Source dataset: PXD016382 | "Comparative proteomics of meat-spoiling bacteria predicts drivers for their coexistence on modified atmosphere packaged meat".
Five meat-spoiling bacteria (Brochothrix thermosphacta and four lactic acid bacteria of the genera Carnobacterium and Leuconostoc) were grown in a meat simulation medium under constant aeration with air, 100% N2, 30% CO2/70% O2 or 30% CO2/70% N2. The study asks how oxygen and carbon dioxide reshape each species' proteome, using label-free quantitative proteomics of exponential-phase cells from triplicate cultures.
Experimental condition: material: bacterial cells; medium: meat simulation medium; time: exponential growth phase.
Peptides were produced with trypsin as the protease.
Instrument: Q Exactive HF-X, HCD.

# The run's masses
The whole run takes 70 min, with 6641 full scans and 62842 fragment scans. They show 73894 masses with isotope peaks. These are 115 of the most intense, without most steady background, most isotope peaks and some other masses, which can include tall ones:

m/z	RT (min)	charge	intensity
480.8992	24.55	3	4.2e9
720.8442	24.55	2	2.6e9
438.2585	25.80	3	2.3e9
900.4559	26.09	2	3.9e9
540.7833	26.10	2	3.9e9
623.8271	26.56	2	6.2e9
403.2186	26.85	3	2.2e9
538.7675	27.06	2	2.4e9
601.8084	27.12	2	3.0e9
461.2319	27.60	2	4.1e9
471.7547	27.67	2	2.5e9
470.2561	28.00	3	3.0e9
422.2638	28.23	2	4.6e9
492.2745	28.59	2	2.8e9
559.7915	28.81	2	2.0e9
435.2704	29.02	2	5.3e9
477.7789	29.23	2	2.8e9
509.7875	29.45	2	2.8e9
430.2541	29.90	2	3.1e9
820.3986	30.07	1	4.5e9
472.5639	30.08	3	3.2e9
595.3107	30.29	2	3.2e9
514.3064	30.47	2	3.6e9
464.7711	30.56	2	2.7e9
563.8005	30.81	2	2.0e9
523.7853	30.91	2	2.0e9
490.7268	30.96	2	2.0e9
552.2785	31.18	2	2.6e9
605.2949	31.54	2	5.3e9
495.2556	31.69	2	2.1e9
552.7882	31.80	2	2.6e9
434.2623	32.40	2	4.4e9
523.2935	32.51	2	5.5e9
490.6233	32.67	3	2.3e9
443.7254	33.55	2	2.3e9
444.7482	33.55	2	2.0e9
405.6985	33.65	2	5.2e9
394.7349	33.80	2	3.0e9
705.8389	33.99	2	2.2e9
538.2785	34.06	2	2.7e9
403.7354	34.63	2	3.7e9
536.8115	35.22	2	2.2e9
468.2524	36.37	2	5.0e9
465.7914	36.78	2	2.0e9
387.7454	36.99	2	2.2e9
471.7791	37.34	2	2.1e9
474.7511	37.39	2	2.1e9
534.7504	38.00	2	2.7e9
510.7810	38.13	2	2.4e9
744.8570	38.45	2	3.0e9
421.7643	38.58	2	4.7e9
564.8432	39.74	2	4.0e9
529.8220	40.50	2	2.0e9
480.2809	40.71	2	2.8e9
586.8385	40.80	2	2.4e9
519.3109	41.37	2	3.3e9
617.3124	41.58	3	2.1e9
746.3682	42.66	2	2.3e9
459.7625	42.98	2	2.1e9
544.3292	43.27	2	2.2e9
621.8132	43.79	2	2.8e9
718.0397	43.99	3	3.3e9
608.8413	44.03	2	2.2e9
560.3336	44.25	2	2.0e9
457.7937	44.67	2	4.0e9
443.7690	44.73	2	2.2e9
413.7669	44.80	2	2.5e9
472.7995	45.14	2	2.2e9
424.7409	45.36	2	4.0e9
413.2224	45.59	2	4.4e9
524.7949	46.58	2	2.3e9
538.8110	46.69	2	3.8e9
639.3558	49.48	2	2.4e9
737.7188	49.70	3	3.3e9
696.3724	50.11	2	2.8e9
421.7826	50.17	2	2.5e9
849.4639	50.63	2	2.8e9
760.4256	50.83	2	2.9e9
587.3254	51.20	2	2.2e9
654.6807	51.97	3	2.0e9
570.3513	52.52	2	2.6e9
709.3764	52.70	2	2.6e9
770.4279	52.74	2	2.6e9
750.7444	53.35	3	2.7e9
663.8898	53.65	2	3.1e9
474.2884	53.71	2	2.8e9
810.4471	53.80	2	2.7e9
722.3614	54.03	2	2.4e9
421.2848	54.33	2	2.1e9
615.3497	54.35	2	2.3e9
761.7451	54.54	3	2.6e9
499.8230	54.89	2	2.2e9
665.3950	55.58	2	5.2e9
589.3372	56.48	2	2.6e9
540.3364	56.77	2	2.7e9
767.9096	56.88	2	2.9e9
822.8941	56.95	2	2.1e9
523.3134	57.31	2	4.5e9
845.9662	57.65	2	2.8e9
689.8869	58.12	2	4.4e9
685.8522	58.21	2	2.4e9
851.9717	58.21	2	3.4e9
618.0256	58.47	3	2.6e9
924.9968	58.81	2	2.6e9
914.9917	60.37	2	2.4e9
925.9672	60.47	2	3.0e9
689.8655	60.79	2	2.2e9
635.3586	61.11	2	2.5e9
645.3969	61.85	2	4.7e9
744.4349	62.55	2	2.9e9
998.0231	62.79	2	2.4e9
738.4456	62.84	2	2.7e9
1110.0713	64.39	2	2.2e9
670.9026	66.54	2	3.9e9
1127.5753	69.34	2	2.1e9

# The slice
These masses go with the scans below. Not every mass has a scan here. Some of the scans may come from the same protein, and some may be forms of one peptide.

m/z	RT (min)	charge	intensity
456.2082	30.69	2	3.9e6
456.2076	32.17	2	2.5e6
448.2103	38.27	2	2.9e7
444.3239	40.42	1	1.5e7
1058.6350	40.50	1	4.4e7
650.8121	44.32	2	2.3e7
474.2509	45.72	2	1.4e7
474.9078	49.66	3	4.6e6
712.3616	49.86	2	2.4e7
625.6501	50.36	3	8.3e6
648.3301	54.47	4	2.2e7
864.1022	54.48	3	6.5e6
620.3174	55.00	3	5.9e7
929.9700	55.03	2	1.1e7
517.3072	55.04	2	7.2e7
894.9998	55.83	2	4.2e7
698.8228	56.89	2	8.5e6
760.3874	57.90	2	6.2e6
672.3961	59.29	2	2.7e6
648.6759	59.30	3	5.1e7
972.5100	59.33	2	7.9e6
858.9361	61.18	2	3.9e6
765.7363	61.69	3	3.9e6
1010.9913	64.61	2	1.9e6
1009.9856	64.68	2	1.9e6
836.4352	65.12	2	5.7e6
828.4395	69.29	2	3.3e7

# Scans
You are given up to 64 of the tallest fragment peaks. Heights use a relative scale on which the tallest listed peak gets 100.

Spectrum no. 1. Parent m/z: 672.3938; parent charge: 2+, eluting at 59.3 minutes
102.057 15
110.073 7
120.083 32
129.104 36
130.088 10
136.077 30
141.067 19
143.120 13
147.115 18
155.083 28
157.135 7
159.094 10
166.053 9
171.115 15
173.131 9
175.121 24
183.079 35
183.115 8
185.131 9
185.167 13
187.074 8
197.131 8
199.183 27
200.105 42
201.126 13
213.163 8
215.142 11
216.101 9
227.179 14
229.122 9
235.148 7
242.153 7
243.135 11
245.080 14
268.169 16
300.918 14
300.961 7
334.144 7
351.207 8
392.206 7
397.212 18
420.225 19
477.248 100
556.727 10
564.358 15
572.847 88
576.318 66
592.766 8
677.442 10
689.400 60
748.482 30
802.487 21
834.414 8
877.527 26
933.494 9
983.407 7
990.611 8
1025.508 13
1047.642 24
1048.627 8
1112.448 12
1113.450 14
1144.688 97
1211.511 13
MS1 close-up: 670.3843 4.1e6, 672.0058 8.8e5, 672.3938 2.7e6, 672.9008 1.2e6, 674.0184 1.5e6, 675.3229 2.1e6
Sequence: unassigned

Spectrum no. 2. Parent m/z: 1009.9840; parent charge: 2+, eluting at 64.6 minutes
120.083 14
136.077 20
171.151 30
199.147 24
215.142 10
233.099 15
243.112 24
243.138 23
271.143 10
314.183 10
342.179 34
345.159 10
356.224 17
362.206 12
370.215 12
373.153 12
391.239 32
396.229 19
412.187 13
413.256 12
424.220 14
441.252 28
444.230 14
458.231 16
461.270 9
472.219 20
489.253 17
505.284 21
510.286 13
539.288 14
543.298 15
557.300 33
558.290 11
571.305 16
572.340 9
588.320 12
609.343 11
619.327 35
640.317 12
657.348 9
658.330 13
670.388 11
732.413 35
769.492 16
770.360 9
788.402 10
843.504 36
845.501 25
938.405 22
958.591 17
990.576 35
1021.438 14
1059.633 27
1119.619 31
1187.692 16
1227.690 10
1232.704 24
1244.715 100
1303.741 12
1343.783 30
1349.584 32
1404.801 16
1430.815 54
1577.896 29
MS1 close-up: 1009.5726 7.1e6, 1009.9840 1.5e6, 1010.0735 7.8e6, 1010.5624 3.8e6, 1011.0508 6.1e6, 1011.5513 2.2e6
Sequence: SLEQVIPQGEPYFSDYF
P(correct): 80%
Other possibilities: none
Source protein: GNAT family N-acetyltransferase (RAK27_10150, A0AAW9JU23), if the peptide is right
Interpreted peaks: 120.083 is immonium F, 136.077 is immonium Y, 458.231 is b4, 539.288 is b5-H2O, 557.300 is b5, 670.388 is b6, 938.405 is y7, 1349.584 is y11
Apparently also in the isolation window: EIIMETALEFPLTAVGASK (2+, m/z 1010.56): 243.138 is b2, 356.224 is b3, 362.206 is y4, 788.402 is b7, 843.504 is y9, 990.576 is y10, 1119.619 is y11, 1232.704 is y12, 1303.741 is y13, 1404.801 is y14

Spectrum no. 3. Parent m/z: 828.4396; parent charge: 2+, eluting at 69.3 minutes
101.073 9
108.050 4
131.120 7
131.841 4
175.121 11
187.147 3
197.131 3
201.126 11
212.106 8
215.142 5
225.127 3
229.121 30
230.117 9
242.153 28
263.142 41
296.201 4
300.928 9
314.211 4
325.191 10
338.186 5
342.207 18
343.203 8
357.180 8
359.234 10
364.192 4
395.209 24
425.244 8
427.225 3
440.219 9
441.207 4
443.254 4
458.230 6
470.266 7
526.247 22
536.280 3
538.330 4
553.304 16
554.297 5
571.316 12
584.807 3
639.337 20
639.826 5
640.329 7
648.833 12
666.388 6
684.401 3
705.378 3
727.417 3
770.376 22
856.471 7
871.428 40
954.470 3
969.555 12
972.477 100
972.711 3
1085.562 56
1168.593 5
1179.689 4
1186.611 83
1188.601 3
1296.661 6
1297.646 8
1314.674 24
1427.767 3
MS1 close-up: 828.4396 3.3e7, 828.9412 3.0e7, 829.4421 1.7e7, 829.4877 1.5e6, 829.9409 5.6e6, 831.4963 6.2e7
Sequence: LDIQTLTTMLMGYR
P(correct): 85%
Other possibilities: IDIQTLTTMLMGYR (prob. 15%)
Source protein: GNAT family N-acetyltransferase (RAK27_10150, A0AAW9JU23)
Interpreted peaks under the best match: 101.073 is immonium Q, 175.121 is y1, 187.147 is TL-CO internal, 197.131 is TL-H2O internal, 201.126 is a2, 212.106 is QT-H2O internal, 215.142 is TL internal, 229.121 is b2, 230.117 is QT internal, 242.153 is IQ internal, 314.211 is a3, 325.191 is IQT-H2O internal, 338.186 is y2, 342.207 is b3, 343.203 is IQT internal, 357.180 is DIQ internal, 395.209 is y3, 458.230 is DIQT internal, 470.266 is b4, 526.247 is y4, 553.304 is b5-H2O, 571.316 is b5, 584.807 is y10-H2O++, 639.337 is y5, 648.833 is y11-H2O++, 666.388 is b6-H2O, 684.401 is b6, 705.378 is y12-H2O++, 770.376 is y6, 871.428 is y7, 954.470 is y8-H2O, 972.477 is y8, 1085.562 is y9, 1168.593 is y10-H2O, 1186.611 is y10, 1296.661 is y11-H2O, 1297.646 is y11-NH3, 1314.674 is y11, 1427.767 is y12

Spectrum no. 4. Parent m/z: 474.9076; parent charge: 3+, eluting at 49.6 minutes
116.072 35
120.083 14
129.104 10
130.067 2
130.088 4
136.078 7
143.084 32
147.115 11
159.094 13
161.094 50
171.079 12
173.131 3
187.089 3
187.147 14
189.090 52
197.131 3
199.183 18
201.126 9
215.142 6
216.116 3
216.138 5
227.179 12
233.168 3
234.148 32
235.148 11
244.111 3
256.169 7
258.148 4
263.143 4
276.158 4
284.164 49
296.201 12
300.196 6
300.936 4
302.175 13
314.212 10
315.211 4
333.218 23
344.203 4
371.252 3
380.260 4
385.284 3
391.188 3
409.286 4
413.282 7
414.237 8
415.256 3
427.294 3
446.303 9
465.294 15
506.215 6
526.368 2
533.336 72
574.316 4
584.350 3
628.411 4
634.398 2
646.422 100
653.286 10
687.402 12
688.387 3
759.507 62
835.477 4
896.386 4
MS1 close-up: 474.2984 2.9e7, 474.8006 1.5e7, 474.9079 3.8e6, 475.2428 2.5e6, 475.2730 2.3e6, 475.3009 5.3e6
Sequence: KADVIGWFDDEK
P(correct): 99%
Other possibilities: none
Source protein: GNAT family N-acetyltransferase (RAK27_10150, A0AAW9JU23)
Interpreted peaks: 120.083 is immonium F, 129.104 is y1-H2O, 130.067 is y2-NH3++, 130.088 is y1-NH3, 147.115 is y1, 159.094 is immonium W, 187.089 is y3-H2O++, 258.148 is y2-H2O, 276.158 is y2, 284.164 is b6-NH3++, 391.188 is y3, 414.237 is b4, 506.215 is y4, 584.350 is b6, 653.286 is y5, 896.386 is y7
Apparently also in the isolation window: STILSIVSK (2+, m/z 474.30): 189.090 is b2, 234.148 is y2, 302.175 is b3, 333.218 is y3, 446.303 is y4, 533.336 is y5, 646.422 is y6, 759.507 is y7

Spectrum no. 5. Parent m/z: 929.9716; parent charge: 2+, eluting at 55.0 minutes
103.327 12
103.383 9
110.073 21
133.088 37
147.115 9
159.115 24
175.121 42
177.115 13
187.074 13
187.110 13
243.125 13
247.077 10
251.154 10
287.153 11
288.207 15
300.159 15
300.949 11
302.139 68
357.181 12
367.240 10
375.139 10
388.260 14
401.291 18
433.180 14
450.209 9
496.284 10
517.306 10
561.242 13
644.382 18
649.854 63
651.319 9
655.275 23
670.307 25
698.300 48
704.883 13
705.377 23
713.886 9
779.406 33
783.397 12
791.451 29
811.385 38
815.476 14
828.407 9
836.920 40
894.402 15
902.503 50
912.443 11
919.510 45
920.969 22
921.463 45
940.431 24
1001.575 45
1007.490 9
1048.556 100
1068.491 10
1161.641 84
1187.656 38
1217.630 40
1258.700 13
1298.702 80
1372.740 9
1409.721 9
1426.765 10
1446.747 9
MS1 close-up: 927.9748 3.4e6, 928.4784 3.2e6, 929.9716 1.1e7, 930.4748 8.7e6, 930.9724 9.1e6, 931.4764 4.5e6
Sequence: SVDMQHLEQFNELLR
P(correct): 99%
Other possibilities: none
Source protein: GNAT family N-acetyltransferase (RAK27_10150, A0AAW9JU23)
Interpreted peaks: 110.073 is immonium H, 159.115 is a2, 175.121 is y1, 187.110 is b2, 247.077 is DM internal, 251.154 is HL internal, 288.207 is y2, 302.139 is b3, 357.181 is NEL internal, 375.139 is DMQ internal, 401.291 is y3, 433.180 is b4, 561.242 is b5, 644.382 is y5, 649.854 is y10++, 670.307 is a6, 698.300 is b6, 704.883 is y11-H2O++, 705.377 is y11-NH3++, 713.886 is y11++, 779.406 is y12++, 783.397 is a7, 791.451 is y6, 811.385 is b7, 828.407 is y13-NH3++, 836.920 is y13++, 919.510 is y7, 920.969 is parent-H2O++, 921.463 is parent-NH3++, 940.431 is b8, 1048.556 is y8, 1068.491 is b9, 1161.641 is y9, 1298.702 is y10, 1426.765 is y11
Apparently also in the isolation window: EAGETNAWVSGQIEGALK (2+, m/z 930.47): 147.115 is y1, 388.260 is y4, 517.306 is y5, 815.476 is y8, 902.503 is y9, 1001.575 is y10, 1187.656 is y11, 1258.700 is y12, 1372.740 is y13

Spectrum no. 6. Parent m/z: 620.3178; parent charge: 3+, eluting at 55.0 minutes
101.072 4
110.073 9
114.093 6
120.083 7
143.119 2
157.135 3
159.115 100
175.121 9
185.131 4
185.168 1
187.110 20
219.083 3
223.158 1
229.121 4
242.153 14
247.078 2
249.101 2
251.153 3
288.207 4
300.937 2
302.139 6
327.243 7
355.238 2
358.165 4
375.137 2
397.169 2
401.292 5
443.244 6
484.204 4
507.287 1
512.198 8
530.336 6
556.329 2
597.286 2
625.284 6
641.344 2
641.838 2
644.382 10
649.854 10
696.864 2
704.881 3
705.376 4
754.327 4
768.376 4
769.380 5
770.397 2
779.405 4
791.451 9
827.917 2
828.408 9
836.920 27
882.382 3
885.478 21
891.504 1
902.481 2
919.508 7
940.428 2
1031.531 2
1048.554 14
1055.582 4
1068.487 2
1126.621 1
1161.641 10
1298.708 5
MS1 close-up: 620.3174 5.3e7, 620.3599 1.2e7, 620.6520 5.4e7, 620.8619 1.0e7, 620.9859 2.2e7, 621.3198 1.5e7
The same neutral mass as scan 5, in a different charge state and at about the same time. The peaks in common include that scan's y6, y7, y8, y9, y10, y10++, y12++ and y13++.
Sequence: SVDMQHLEQFNELLR
P(correct): 99%
Other possibilities: none
Source protein: GNAT family N-acetyltransferase (RAK27_10150, A0AAW9JU23)
Interpreted peaks: 101.072 is immonium Q, 110.073 is immonium H, 120.083 is immonium F, 159.115 is a2, 175.121 is y1, 187.110 is b2, 219.083 is DM-CO internal, 223.158 is HL-CO internal, 247.078 is DM internal, 251.153 is HL internal, 288.207 is y2, 302.139 is b3, 375.137 is DMQ internal, 397.169 is MQH internal, 401.292 is y3, 512.198 is DMQH internal, 530.336 is y4, 641.344 is y10-NH3++, 644.382 is y5, 649.854 is y10++, 704.881 is y11-H2O++, 705.376 is y11-NH3++, 770.397 is y12-H2O++, 779.405 is y12++, 791.451 is y6, 827.917 is y13-H2O++, 828.408 is y13-NH3++, 836.920 is y13++, 902.481 is y7-NH3, 919.508 is y7, 940.428 is b8, 1031.531 is y8-NH3, 1048.554 is y8, 1068.487 is b9, 1161.641 is y9, 1298.708 is y10
Apparently also in the isolation window: LAGLPEELLER (2+, m/z 620.36): 185.131 is b2, 242.153 is b3, 355.238 is b4, 885.478 is y7, 1055.582 is y9, 1126.621 is y10

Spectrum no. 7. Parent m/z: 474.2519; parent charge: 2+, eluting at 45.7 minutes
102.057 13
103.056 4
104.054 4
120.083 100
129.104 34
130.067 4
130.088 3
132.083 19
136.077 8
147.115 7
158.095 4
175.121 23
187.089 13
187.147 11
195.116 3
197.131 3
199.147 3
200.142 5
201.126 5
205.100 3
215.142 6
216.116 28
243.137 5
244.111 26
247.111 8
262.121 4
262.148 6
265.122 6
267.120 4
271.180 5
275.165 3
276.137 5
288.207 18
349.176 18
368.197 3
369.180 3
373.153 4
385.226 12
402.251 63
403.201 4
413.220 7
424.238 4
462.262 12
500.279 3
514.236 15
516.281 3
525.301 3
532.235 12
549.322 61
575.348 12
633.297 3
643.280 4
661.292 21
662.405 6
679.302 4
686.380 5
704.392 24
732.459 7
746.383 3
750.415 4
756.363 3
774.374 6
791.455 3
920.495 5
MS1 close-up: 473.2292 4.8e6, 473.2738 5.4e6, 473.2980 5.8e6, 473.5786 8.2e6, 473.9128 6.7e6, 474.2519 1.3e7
Sequence: GWEIISDK
P(correct): 99%
Other possibilities: none
Source protein: GNAT family N-acetyltransferase (RAK27_10150, A0AAW9JU23)
Interpreted peaks: 102.057 is immonium E, 129.104 is y1-H2O, 130.088 is y1-NH3, 147.115 is y1, 216.116 is a2, 244.111 is b2, 349.176 is y3, 373.153 is b3, 462.262 is y4, 575.348 is y5, 686.380 is y6-H2O, 704.392 is y6

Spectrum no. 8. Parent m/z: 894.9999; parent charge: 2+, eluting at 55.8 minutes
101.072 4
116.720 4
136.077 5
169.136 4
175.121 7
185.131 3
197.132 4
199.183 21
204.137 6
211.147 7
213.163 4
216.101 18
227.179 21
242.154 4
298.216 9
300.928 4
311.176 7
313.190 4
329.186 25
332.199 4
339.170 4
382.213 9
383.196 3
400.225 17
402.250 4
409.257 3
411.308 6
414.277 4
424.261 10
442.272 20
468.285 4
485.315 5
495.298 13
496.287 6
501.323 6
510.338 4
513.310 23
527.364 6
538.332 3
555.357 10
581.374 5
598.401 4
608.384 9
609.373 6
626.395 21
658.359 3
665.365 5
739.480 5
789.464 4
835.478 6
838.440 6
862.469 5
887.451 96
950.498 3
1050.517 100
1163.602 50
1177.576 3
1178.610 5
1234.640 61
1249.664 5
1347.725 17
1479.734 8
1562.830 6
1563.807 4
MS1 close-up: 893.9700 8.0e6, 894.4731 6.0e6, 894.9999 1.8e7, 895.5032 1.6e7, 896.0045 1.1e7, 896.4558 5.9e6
Sequence: LISQLAIYPC[Carbamidomethyl]EVNIR
P(correct): 99%
Other possibilities: none
Source protein: GNAT family N-acetyltransferase (RAK27_10150, A0AAW9JU23)
Interpreted peaks: 101.072 is immonium Q, 136.077 is immonium Y, 175.121 is y1, 185.131 is LA internal, 199.183 is a2, 216.101 is SQ internal, 227.179 is b2, 242.154 is QL internal, 298.216 is LAI internal, 311.176 is ISQ-H2O internal, 313.190 is QLA internal, 329.186 is ISQ internal, 400.225 is SQLA internal, 402.250 is y3, 414.277 is a4, 424.261 is b4-H2O, 442.272 is b4, 501.323 is y4, 527.364 is a5, 538.332 is b5-NH3, 555.357 is b5, 598.401 is a6, 608.384 is b6-H2O, 609.373 is b6-NH3, 626.395 is b6, 665.365 is y11-H2O++, 739.480 is b7, 887.451 is y7, 1050.517 is y8, 1163.602 is y9, 1234.640 is y10, 1347.725 is y11, 1562.830 is y13

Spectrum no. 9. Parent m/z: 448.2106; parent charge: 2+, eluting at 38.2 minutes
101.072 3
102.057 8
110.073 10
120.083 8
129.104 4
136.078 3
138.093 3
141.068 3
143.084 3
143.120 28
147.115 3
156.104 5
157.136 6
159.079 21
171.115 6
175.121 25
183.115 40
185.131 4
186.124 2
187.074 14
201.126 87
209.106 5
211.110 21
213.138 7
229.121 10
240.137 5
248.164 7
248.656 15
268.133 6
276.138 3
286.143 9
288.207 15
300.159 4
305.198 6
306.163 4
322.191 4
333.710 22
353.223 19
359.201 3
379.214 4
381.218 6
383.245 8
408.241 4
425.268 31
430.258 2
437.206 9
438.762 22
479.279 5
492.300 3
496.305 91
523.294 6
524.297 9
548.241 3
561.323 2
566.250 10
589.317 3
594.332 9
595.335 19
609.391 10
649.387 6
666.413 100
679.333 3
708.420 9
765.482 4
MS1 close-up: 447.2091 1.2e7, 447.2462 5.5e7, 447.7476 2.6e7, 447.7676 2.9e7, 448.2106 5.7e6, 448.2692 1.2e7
Sequence: ESLEMMR
P(correct): 90%
Other possibilities: none
Source protein: GNAT family N-acetyltransferase (RAK27_10150, A0AAW9JU23)
Interpreted peaks: 102.057 is a1, 175.121 is y1, 306.163 is y2, 437.206 is y3, 548.241 is y4-H2O, 566.250 is y4, 679.333 is y5

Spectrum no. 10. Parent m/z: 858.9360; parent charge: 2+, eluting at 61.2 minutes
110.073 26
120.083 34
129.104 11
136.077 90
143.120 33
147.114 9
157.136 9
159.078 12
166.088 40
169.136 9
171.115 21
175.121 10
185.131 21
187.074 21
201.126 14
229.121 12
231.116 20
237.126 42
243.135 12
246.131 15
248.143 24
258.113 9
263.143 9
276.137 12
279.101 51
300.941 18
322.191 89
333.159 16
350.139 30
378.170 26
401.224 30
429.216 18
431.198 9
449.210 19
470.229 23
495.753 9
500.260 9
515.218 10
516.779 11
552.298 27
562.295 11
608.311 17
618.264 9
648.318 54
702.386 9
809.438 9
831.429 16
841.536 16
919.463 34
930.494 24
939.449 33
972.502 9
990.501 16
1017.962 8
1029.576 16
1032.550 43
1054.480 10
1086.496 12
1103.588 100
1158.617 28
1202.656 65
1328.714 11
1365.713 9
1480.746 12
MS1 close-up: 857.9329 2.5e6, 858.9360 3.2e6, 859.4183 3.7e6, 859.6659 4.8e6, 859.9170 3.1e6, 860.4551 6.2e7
Sequence: LELDHPDVIAVYDAF
P(correct): 99%
Other possibilities: none
Source protein: GNAT family N-acetyltransferase (RAK27_10150, A0AAW9JU23)
Interpreted peaks: 110.073 is immonium H, 120.083 is immonium F, 136.077 is immonium Y, 166.088 is y1, 237.126 is y2, 243.135 is b2, 350.139 is YDA internal, 378.170 is VYD internal, 449.210 is AVYD internal, 515.218 is y4, 516.779 is b9++, 552.298 is b10++, 608.311 is b5, 919.463 is b8, 1032.550 is b9, 1103.588 is b10, 1202.656 is b11, 1365.713 is b12, 1480.746 is b13

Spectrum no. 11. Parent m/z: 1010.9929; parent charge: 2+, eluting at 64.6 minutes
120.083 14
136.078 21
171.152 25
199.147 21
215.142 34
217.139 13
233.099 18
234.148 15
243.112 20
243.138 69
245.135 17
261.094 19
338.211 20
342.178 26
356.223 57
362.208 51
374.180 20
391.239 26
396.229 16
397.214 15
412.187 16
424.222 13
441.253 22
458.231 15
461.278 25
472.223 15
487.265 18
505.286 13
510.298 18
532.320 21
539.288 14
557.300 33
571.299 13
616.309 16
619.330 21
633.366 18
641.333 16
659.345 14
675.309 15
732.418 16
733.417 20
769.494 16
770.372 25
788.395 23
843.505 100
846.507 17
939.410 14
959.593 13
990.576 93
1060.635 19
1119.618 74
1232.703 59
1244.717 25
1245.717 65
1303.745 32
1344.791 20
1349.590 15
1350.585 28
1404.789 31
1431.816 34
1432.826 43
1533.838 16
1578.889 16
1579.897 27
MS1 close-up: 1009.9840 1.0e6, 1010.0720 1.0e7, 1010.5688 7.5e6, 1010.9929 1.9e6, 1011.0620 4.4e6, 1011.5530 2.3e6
Sequence: SLEQVIPQGEPYFSDYF picked at isotope +2
P(correct): 50%
Other possibilities: none
Source protein: GNAT family N-acetyltransferase (RAK27_10150, A0AAW9JU23), if the peptide is right
Interpreted peaks: 120.083 is immonium F, 136.078 is immonium Y, 458.231 is b4, 539.288 is b5-H2O, 557.300 is b5, 1349.590 is y11, 1350.585 is y11 isotope

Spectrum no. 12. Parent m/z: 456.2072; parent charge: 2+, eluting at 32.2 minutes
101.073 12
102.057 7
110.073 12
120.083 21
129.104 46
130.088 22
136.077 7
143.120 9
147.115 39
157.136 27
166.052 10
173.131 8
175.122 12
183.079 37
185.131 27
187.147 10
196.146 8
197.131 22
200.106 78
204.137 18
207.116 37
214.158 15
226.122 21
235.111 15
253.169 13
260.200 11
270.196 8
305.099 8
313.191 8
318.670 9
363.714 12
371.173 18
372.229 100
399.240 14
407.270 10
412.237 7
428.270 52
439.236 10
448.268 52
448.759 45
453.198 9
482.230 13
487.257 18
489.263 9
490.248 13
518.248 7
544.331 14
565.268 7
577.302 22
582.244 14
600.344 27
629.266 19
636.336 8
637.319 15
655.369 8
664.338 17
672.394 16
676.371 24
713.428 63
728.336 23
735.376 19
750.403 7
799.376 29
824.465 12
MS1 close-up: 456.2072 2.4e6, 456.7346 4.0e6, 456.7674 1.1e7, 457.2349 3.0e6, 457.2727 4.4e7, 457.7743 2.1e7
Relative to scan 9, the neutral mass is about 15.99 Da heavier. Shared peaks include scan 9's y1. Moved by the same mass: that scan's y3 to 453.198, y4 to 582.244.
Sequence: ESLEM[Oxidation]MR
P(correct): 55%
Other possibilities: ESLEMM[Oxidation]R (prob. 35%)
Source protein: GNAT family N-acetyltransferase (RAK27_10150, A0AAW9JU23)
Interpreted peaks under the best match: 102.057 is a1, 175.122 is y1, 453.198 is y3, 582.244 is y4

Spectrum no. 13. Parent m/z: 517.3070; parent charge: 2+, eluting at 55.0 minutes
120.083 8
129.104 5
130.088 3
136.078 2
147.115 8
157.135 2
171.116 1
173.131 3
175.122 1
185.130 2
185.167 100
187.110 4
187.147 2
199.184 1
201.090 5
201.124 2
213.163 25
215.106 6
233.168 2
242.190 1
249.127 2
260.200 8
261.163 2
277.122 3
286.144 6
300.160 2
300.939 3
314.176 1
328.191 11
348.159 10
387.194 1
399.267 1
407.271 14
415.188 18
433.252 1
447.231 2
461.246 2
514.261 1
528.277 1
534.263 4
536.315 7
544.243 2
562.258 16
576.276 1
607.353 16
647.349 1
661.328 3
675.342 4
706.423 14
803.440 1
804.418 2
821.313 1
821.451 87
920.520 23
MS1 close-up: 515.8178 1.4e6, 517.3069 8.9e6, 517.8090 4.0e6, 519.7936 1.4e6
Sequence: IVDVAEFIK
P(correct): 85%
Other possibilities: IVDVAEFLK (prob. 15%)
Source protein: GNAT family N-acetyltransferase (RAK27_10150, A0AAW9JU23)
Interpreted peaks under the best match: 120.083 is immonium F, 129.104 is y1-H2O, 130.088 is y1-NH3, 147.115 is y1, 171.116 is VA internal, 185.167 is a2, 187.110 is VD-CO internal, 201.090 is AE internal, 213.163 is b2, 215.106 is VD internal, 233.168 is FI-CO internal, 242.190 is y2-H2O, 249.127 is EF-CO internal, 260.200 is y2, 261.163 is FI internal, 277.122 is EF internal, 286.144 is DVA internal, 300.160 is VAE internal, 314.176 is VDV internal, 328.191 is b3, 348.159 is AEF internal, 407.271 is y3, 415.188 is DVAE internal, 447.231 is VAEF internal, 461.246 is AEFI internal, 536.315 is y4, 607.353 is y5, 706.423 is y6, 803.440 is y7-H2O, 804.418 is y7-NH3, 821.451 is y7, 920.520 is y8

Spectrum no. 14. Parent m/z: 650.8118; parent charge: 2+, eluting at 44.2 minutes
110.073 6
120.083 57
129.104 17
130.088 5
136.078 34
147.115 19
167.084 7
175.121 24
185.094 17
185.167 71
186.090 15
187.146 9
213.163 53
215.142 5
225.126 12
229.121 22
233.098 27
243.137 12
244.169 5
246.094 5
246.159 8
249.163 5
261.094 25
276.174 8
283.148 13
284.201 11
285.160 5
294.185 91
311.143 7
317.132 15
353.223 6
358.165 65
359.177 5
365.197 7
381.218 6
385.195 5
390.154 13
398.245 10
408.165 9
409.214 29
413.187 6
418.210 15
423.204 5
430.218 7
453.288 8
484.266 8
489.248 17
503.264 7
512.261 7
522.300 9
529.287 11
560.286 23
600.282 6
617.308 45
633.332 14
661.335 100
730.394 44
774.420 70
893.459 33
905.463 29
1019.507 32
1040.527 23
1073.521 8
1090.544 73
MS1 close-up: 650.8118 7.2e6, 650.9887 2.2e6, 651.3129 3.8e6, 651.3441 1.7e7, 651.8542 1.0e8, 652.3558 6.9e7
Sequence: EMFYINQEAR
P(correct): 99%
Other possibilities: none
Source protein: GNAT family N-acetyltransferase (RAK27_10150, A0AAW9JU23)
Interpreted peaks: 120.083 is immonium F, 136.078 is immonium Y, 175.121 is y1, 233.098 is a2, 246.159 is y2, 261.094 is b2, 390.154 is b3-H2O, 408.165 is b3, 503.264 is y4, 600.282 is y5-NH3, 617.308 is y5, 730.394 is y6, 893.459 is y7, 1040.527 is y8

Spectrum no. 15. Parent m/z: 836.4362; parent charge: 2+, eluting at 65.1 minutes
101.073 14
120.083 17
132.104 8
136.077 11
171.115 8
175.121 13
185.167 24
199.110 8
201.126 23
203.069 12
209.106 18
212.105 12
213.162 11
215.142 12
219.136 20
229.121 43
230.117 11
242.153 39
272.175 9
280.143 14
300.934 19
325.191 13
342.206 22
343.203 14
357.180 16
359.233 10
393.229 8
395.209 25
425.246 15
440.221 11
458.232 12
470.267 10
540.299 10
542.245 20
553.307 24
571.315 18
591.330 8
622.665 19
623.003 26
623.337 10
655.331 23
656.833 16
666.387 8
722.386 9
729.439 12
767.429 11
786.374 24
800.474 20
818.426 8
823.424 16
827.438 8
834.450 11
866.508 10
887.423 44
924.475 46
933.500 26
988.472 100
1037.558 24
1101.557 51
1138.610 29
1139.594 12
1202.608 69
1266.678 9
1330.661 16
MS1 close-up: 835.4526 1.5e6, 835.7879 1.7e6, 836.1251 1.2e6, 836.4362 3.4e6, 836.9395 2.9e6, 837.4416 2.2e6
Relative to scan 3, this peptide measures about 15.99 Da heavier. The peaks in common include that scan's b2, b3, b4, b5, y1 and y3. Shifted by that mass: scan 3's y4 to 542.245, y5 to 655.331, y6 to 786.374, y7 to 887.423, y8 to 988.472.
Sequence: LDIQTLTTMLM[Oxidation]GYR
P(correct): 85%
Other possibilities: IDIQTLTTMLM[Oxidation]GYR (prob. 15%)
Source protein: GNAT family N-acetyltransferase (RAK27_10150, A0AAW9JU23)
Interpreted peaks under the best match: 101.073 is immonium Q, 136.077 is immonium Y, 175.121 is y1, 201.126 is a2, 212.105 is QT-H2O internal, 215.142 is TL internal, 229.121 is b2, 230.117 is QT internal, 242.153 is IQ internal, 325.191 is IQT-H2O internal, 342.206 is b3, 343.203 is IQT internal, 357.180 is DIQ internal, 395.209 is y3, 458.232 is DIQT internal, 470.267 is b4, 542.245 is y4, 553.307 is b5-H2O, 571.315 is b5, 591.330 is y5-CH4SO, 655.331 is y5, 656.833 is y11-H2O++, 666.387 is b6-H2O, 722.386 is y12++, 786.374 is y6, 823.424 is y7-CH4SO, 827.438 is parent-H2O++, 887.423 is y7, 924.475 is y8-CH4SO, 988.472 is y8, 1037.558 is y9-CH4SO, 1101.557 is y9, 1138.610 is y10-CH4SO, 1202.608 is y10, 1330.661 is y11

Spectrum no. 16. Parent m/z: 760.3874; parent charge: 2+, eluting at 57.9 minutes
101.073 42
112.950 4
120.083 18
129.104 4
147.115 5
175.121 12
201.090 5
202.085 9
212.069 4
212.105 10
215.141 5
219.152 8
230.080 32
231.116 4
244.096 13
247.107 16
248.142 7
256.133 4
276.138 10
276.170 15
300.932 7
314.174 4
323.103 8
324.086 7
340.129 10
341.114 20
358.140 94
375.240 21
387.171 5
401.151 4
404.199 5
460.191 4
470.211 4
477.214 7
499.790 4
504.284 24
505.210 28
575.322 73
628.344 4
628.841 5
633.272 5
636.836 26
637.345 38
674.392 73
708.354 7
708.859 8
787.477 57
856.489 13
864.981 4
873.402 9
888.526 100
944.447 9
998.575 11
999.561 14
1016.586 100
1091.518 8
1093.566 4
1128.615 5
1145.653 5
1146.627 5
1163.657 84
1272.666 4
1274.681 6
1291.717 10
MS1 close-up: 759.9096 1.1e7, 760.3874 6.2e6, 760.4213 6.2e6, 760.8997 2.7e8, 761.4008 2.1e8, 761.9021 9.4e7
Sequence: unidentified

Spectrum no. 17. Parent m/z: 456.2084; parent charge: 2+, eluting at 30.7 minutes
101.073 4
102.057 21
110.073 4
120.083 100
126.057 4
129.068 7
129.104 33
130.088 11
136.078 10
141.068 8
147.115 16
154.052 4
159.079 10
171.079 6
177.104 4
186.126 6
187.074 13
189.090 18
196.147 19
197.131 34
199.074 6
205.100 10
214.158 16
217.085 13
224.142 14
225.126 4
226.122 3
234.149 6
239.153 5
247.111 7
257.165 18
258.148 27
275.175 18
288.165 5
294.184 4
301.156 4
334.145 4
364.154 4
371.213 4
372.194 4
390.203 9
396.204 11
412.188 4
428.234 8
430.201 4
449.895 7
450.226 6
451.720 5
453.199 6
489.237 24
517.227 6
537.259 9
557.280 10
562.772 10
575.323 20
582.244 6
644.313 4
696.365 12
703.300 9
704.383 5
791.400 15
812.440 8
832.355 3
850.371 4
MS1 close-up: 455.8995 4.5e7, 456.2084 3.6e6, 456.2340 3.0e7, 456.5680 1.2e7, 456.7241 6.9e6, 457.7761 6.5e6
Sequence: ESLEM[Oxidation]MR
P(correct): 50%
Other possibilities: ESLEMM[Oxidation]R (prob. 40%)
Source protein: GNAT family N-acetyltransferase (RAK27_10150, A0AAW9JU23)
Interpreted peaks under the best match: 102.057 is a1, 189.090 is a2, 199.074 is b2-H2O, 217.085 is b2, 453.199 is y3, 582.244 is y4

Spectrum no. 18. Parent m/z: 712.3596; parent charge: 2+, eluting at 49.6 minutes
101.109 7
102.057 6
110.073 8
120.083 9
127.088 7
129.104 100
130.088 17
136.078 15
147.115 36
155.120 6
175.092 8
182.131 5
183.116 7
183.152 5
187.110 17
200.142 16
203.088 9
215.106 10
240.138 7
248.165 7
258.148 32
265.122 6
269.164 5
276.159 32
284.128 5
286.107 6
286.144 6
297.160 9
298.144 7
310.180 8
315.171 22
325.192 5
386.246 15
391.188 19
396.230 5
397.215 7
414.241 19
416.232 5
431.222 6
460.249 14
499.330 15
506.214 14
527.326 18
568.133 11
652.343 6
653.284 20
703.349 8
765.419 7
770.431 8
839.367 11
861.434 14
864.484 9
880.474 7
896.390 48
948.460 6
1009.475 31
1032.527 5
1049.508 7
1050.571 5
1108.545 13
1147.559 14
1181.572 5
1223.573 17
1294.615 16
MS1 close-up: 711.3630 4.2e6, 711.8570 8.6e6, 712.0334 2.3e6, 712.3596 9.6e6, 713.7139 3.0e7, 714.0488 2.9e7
Sequence: KADVIGWFDDEK picked at isotope +1
P(correct): 99%
Other possibilities: none
Source protein: GNAT family N-acetyltransferase (RAK27_10150, A0AAW9JU23)
Interpreted peaks: 101.109 is a1, 102.057 is immonium E, 120.083 is immonium F, 129.104 is y1-H2O, 130.088 is y1-NH3, 147.115 is y1, 182.131 is b2-H2O, 183.116 is b2-NH3, 187.110 is DV-CO internal, 200.142 is b2, 215.106 is DV internal, 258.148 is y2-H2O, 276.159 is y2, 286.144 is ADV internal, 297.160 is b3-H2O, 298.144 is b3-NH3, 315.171 is b3, 386.246 is a4, 391.188 is y3, 396.230 is b4-H2O, 397.215 is b4-NH3, 414.241 is b4, 499.330 is a5, 506.214 is y4, 527.326 is b5, 653.284 is y5, 703.349 is parent-NH3++, 770.431 is b7, 839.367 is y6, 896.390 is y7, 1009.475 is y8, 1032.527 is b9, 1108.545 is y9, 1147.559 is b10, 1223.573 is y10, 1294.615 is y11

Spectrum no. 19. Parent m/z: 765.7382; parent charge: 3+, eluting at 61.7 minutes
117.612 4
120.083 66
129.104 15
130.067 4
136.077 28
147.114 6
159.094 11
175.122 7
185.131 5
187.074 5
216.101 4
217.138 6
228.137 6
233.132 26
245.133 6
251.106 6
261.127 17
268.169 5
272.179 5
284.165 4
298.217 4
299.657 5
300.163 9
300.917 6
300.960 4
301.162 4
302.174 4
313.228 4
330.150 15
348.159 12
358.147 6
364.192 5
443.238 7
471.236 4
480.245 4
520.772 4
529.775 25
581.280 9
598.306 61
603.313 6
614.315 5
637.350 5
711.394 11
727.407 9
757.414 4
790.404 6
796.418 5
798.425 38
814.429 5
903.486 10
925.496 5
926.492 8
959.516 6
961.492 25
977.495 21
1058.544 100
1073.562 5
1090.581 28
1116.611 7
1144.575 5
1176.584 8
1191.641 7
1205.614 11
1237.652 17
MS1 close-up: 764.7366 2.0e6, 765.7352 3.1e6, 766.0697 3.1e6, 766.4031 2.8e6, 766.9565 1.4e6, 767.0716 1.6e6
Sequence: KNGQWISYLFPYSIPYYR
P(correct): 99%
Other possibilities: none
Source protein: GNAT family N-acetyltransferase (RAK27_10150, A0AAW9JU23)
Interpreted peaks: 120.083 is immonium F, 136.077 is immonium Y, 159.094 is immonium W, 175.122 is y1, 217.138 is FP-CO internal, 233.132 is PY-CO internal, 245.133 is FP internal, 251.106 is SY internal, 261.127 is PY internal, 272.179 is a3, 299.657 is y4++, 330.150 is PYS-H2O internal, 348.159 is PYS internal, 364.192 is ISY internal, 480.245 is b8-H2O++, 520.772 is y8-H2O++, 529.775 is y8++, 581.280 is y4-NH3, 598.306 is y4, 603.313 is y9++, 614.315 is b5, 711.394 is y5, 796.418 is b7-H2O, 798.425 is y6, 814.429 is b7, 961.492 is y7, 977.495 is b8, 1058.544 is y8, 1073.562 is b9-NH3, 1090.581 is b9, 1205.614 is y9, 1237.652 is b10
Apparently also in the isolation window: TSLLNVLTGIDGAEK (2+, m/z 765.93): 147.114 is y1, 302.174 is b3, 790.404 is y8, 903.486 is y9, 1116.611 is y11

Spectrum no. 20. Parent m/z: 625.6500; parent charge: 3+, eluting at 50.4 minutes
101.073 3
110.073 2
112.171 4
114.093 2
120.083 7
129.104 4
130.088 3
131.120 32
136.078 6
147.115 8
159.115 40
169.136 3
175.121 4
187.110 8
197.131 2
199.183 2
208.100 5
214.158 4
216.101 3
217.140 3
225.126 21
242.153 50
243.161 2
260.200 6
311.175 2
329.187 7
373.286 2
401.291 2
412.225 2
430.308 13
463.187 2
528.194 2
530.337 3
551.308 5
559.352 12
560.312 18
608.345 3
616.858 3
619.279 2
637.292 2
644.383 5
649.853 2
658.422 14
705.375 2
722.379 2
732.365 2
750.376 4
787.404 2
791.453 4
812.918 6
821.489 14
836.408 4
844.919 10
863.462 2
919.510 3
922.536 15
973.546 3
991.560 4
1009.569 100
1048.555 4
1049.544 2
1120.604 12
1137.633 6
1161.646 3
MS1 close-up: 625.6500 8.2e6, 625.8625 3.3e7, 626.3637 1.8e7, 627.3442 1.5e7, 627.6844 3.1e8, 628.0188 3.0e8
Relative to scan 6, the neutral mass is about 16.00 Da heavier. The peaks in common include that scan's y3, y4, y5, y6, y7, y8, y9 and y10++. Moved by the same mass, divided by the ion's charge: that scan's y12++ to 787.404, y13++ to 844.919.
Sequence: SVDM[Oxidation]QHLEQFNELLR
P(correct): 99%
Other possibilities: none
Source protein: GNAT family N-acetyltransferase (RAK27_10150, A0AAW9JU23)
Interpreted peaks: 101.073 is immonium Q, 110.073 is immonium H, 120.083 is immonium F, 159.115 is a2, 175.121 is y1, 187.110 is b2, 401.291 is y3, 530.337 is y4, 644.383 is y5, 649.853 is y10++, 705.375 is y11-NH3++, 787.404 is y12++, 791.453 is y6, 812.918 is y13-CH4SO++, 836.408 is y13-NH3++, 844.919 is y13++, 919.510 is y7, 1048.555 is y8, 1161.646 is y9
Apparently also in the isolation window: IQSTYVEGLLK (2+, m/z 625.86): 147.115 is y1, 242.153 is b2, 260.200 is y2, 329.187 is b3, 373.286 is y3, 430.308 is y4, 559.352 is y5, 658.422 is y6, 821.489 is y7, 922.536 is y8, 1009.569 is y9, 1137.633 is y10

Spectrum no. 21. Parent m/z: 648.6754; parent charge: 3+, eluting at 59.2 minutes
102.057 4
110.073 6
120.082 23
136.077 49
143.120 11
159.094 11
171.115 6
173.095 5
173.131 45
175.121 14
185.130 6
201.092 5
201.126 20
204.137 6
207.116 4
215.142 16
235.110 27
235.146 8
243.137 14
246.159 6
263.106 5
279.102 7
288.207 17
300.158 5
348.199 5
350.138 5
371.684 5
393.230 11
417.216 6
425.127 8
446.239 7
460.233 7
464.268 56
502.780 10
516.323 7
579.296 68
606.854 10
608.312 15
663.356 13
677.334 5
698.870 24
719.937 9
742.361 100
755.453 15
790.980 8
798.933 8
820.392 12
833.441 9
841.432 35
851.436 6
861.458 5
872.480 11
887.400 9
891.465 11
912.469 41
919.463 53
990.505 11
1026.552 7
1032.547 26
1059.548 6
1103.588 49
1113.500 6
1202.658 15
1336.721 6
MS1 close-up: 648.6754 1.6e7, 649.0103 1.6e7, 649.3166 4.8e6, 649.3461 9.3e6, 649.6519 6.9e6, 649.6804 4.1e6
Against scan 10, this peptide measures about 227.15 Da heavier. Recurring here: that scan's b2, b5, b8, b9, b10 and b11. Shifted by that mass: that scan's y1 to 393.230 (y3 here), y2 to 464.268 (y4 here), y4 to 742.361 (y6 here).
Sequence: LELDHPDVIAVYDAFAR
P(correct): 99%
Other possibilities: none
Source protein: GNAT family N-acetyltransferase (RAK27_10150, A0AAW9JU23)
Interpreted peaks: 102.057 is immonium E, 110.073 is immonium H, 120.082 is immonium F, 136.077 is immonium Y, 143.120 is AV-CO internal, 171.115 is AV internal, 175.121 is y1, 185.130 is IA internal, 215.142 is a2, 243.137 is b2, 246.159 is y2, 279.102 is YD internal, 371.684 is y6++, 393.230 is y3, 460.233 is b8++, 464.268 is y4, 579.296 is y5, 608.312 is b5, 742.361 is y6, 820.392 is b7, 841.432 is y7, 851.436 is y15++, 891.465 is a8, 912.469 is y8, 919.463 is b8, 1032.547 is b9, 1103.588 is b10, 1202.658 is b11
Apparently also in the isolation window: DFSLSHAEPEWMLDLR (3+, m/z 649.32): 263.106 is b2, 288.207 is y2, 350.138 is b3, 516.323 is y4, 833.441 is y6, 887.400 is b8, 1059.548 is y8, 1113.500 is b10

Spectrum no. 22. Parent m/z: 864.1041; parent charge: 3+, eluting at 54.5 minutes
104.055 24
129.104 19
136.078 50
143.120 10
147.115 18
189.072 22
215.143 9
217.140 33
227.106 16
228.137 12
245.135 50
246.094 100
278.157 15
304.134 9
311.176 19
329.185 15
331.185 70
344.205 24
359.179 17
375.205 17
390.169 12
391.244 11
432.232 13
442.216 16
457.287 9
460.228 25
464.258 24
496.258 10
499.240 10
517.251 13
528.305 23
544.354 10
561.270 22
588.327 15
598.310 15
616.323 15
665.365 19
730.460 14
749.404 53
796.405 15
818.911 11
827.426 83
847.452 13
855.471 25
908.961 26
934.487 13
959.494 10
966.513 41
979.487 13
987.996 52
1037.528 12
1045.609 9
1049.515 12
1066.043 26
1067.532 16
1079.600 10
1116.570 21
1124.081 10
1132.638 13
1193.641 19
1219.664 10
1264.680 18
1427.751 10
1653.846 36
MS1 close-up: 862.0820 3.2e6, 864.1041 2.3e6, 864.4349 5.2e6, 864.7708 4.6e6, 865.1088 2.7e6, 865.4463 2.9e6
Sequence: MGGLTGVGTYPEYANLGLMHHLMK
P(correct): 99%
Other possibilities: none
Source protein: GNAT family N-acetyltransferase (RAK27_10150, A0AAW9JU23)
Interpreted peaks: 104.055 is immonium M, 129.104 is y1-H2O, 136.078 is immonium Y, 147.115 is y1, 189.072 is b2, 215.143 is LT internal, 217.140 is LM-CO internal, 227.106 is PE internal, 228.137 is NL internal, 245.135 is LM internal, 246.094 is b3, 278.157 is y2, 329.185 is GGLT internal, 331.185 is a4, 359.179 is b4, 390.169 is YPE internal, 391.244 is y3, 432.232 is a5, 442.216 is b5-H2O, 460.228 is b5, 499.240 is b6-H2O, 517.251 is b6, 528.305 is y4, 588.327 is a7, 598.310 is b7-H2O, 616.323 is b7, 665.365 is y5, 796.405 is y6, 818.911 is y14-NH3++, 827.426 is y14++, 908.961 is y15++, 959.494 is y16++, 966.513 is y8, 979.487 is y17-NH3++, 987.996 is y17++, 1037.528 is y18++, 1066.043 is y19++, 1079.600 is y9, 1116.570 is y20++, 1193.641 is y10, 1264.680 is y11, 1427.751 is y12, 1653.846 is y14

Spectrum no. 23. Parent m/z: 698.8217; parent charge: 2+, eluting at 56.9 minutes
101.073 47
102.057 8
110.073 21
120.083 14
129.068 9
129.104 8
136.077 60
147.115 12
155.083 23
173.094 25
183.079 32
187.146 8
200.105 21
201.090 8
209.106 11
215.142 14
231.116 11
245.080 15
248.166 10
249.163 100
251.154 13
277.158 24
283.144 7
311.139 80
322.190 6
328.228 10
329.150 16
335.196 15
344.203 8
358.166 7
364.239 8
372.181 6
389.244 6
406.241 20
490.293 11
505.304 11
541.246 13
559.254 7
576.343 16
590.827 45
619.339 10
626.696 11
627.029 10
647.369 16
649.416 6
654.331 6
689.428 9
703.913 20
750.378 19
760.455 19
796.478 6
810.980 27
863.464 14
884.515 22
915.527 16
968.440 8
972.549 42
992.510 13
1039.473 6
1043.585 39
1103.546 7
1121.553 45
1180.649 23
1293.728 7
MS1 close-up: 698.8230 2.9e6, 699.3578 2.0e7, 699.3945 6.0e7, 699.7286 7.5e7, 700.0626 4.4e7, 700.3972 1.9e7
Sequence: DELAWEEYWR
P(correct): 90%
Other possibilities: none
Source protein: GNAT family N-acetyltransferase (RAK27_10150, A0AAW9JU23)
Interpreted peaks: 136.077 is immonium Y, 245.080 is b2, 358.166 is b3, 968.440 is y6, 1039.473 is y7

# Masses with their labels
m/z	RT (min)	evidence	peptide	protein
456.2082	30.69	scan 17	ESLEM[Oxidation]MR (site uncertain)	GNAT family N-acetyltransferase (A0AAW9JU23)
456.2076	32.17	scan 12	ESLEM[Oxidation]MR (site uncertain)	GNAT family N-acetyltransferase (A0AAW9JU23)
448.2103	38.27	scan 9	ESLEMMR	GNAT family N-acetyltransferase (A0AAW9JU23)
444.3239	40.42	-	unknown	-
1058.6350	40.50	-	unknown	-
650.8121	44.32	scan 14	EMFYINQEAR	GNAT family N-acetyltransferase (A0AAW9JU23)
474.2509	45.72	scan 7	GWEIISDK	GNAT family N-acetyltransferase (A0AAW9JU23)
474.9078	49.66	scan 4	KADVIGWFDDEK	GNAT family N-acetyltransferase (A0AAW9JU23)
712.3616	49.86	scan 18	KADVIGWFDDEK picked at isotope +1	GNAT family N-acetyltransferase (A0AAW9JU23)
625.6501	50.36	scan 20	SVDM[Oxidation]QHLEQFNELLR	GNAT family N-acetyltransferase (A0AAW9JU23)
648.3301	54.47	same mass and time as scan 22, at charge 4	MGGLTGVGTYPEYANLGLMHHLMK	GNAT family N-acetyltransferase (A0AAW9JU23)
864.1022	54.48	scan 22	MGGLTGVGTYPEYANLGLMHHLMK	GNAT family N-acetyltransferase (A0AAW9JU23)
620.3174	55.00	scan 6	SVDMQHLEQFNELLR	GNAT family N-acetyltransferase (A0AAW9JU23)
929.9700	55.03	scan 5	SVDMQHLEQFNELLR	GNAT family N-acetyltransferase (A0AAW9JU23)
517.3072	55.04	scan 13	IVDVAEFIK	GNAT family N-acetyltransferase (A0AAW9JU23)
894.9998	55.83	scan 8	LISQLAIYPC[Carbamidomethyl]EVNIR	GNAT family N-acetyltransferase (A0AAW9JU23)
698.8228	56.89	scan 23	DELAWEEYWR	GNAT family N-acetyltransferase (A0AAW9JU23)
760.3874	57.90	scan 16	unknown	-
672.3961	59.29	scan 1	unknown	-
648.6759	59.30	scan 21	LELDHPDVIAVYDAFAR	GNAT family N-acetyltransferase (A0AAW9JU23)
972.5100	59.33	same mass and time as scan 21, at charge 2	LELDHPDVIAVYDAFAR	GNAT family N-acetyltransferase (A0AAW9JU23)
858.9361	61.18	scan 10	LELDHPDVIAVYDAF	GNAT family N-acetyltransferase (A0AAW9JU23)
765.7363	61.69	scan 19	KNGQWISYLFPYSIPYYR	GNAT family N-acetyltransferase (A0AAW9JU23)
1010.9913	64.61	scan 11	SLEQVIPQGEPYFSDYF picked at isotope +2 (uncertain)	GNAT family N-acetyltransferase (A0AAW9JU23), if the peptide is right
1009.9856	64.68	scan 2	SLEQVIPQGEPYFSDYF (uncertain)	GNAT family N-acetyltransferase (A0AAW9JU23), if the peptide is right
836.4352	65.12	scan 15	LDIQTLTTMLM[Oxidation]GYR	GNAT family N-acetyltransferase (A0AAW9JU23)
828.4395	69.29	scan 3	LDIQTLTTMLMGYR	GNAT family N-acetyltransferase (A0AAW9JU23)

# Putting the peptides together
- Scans 3, 4, 5, 6, 7, 8, 9, 10, 12, 13, 14, 15, 17, 18, 19, 20, 21, 22 and 23: 13 peptides of GNAT family N-acetyltransferase (RAK27_10150, A0AAW9JU23). These scans cover residues 14-28, 58-84, 90-138, 141-148, 171-187, 196-205, 241-250, 298-306 and 357-370 of its 406 residues. Scans 2 and 11 may belong here too.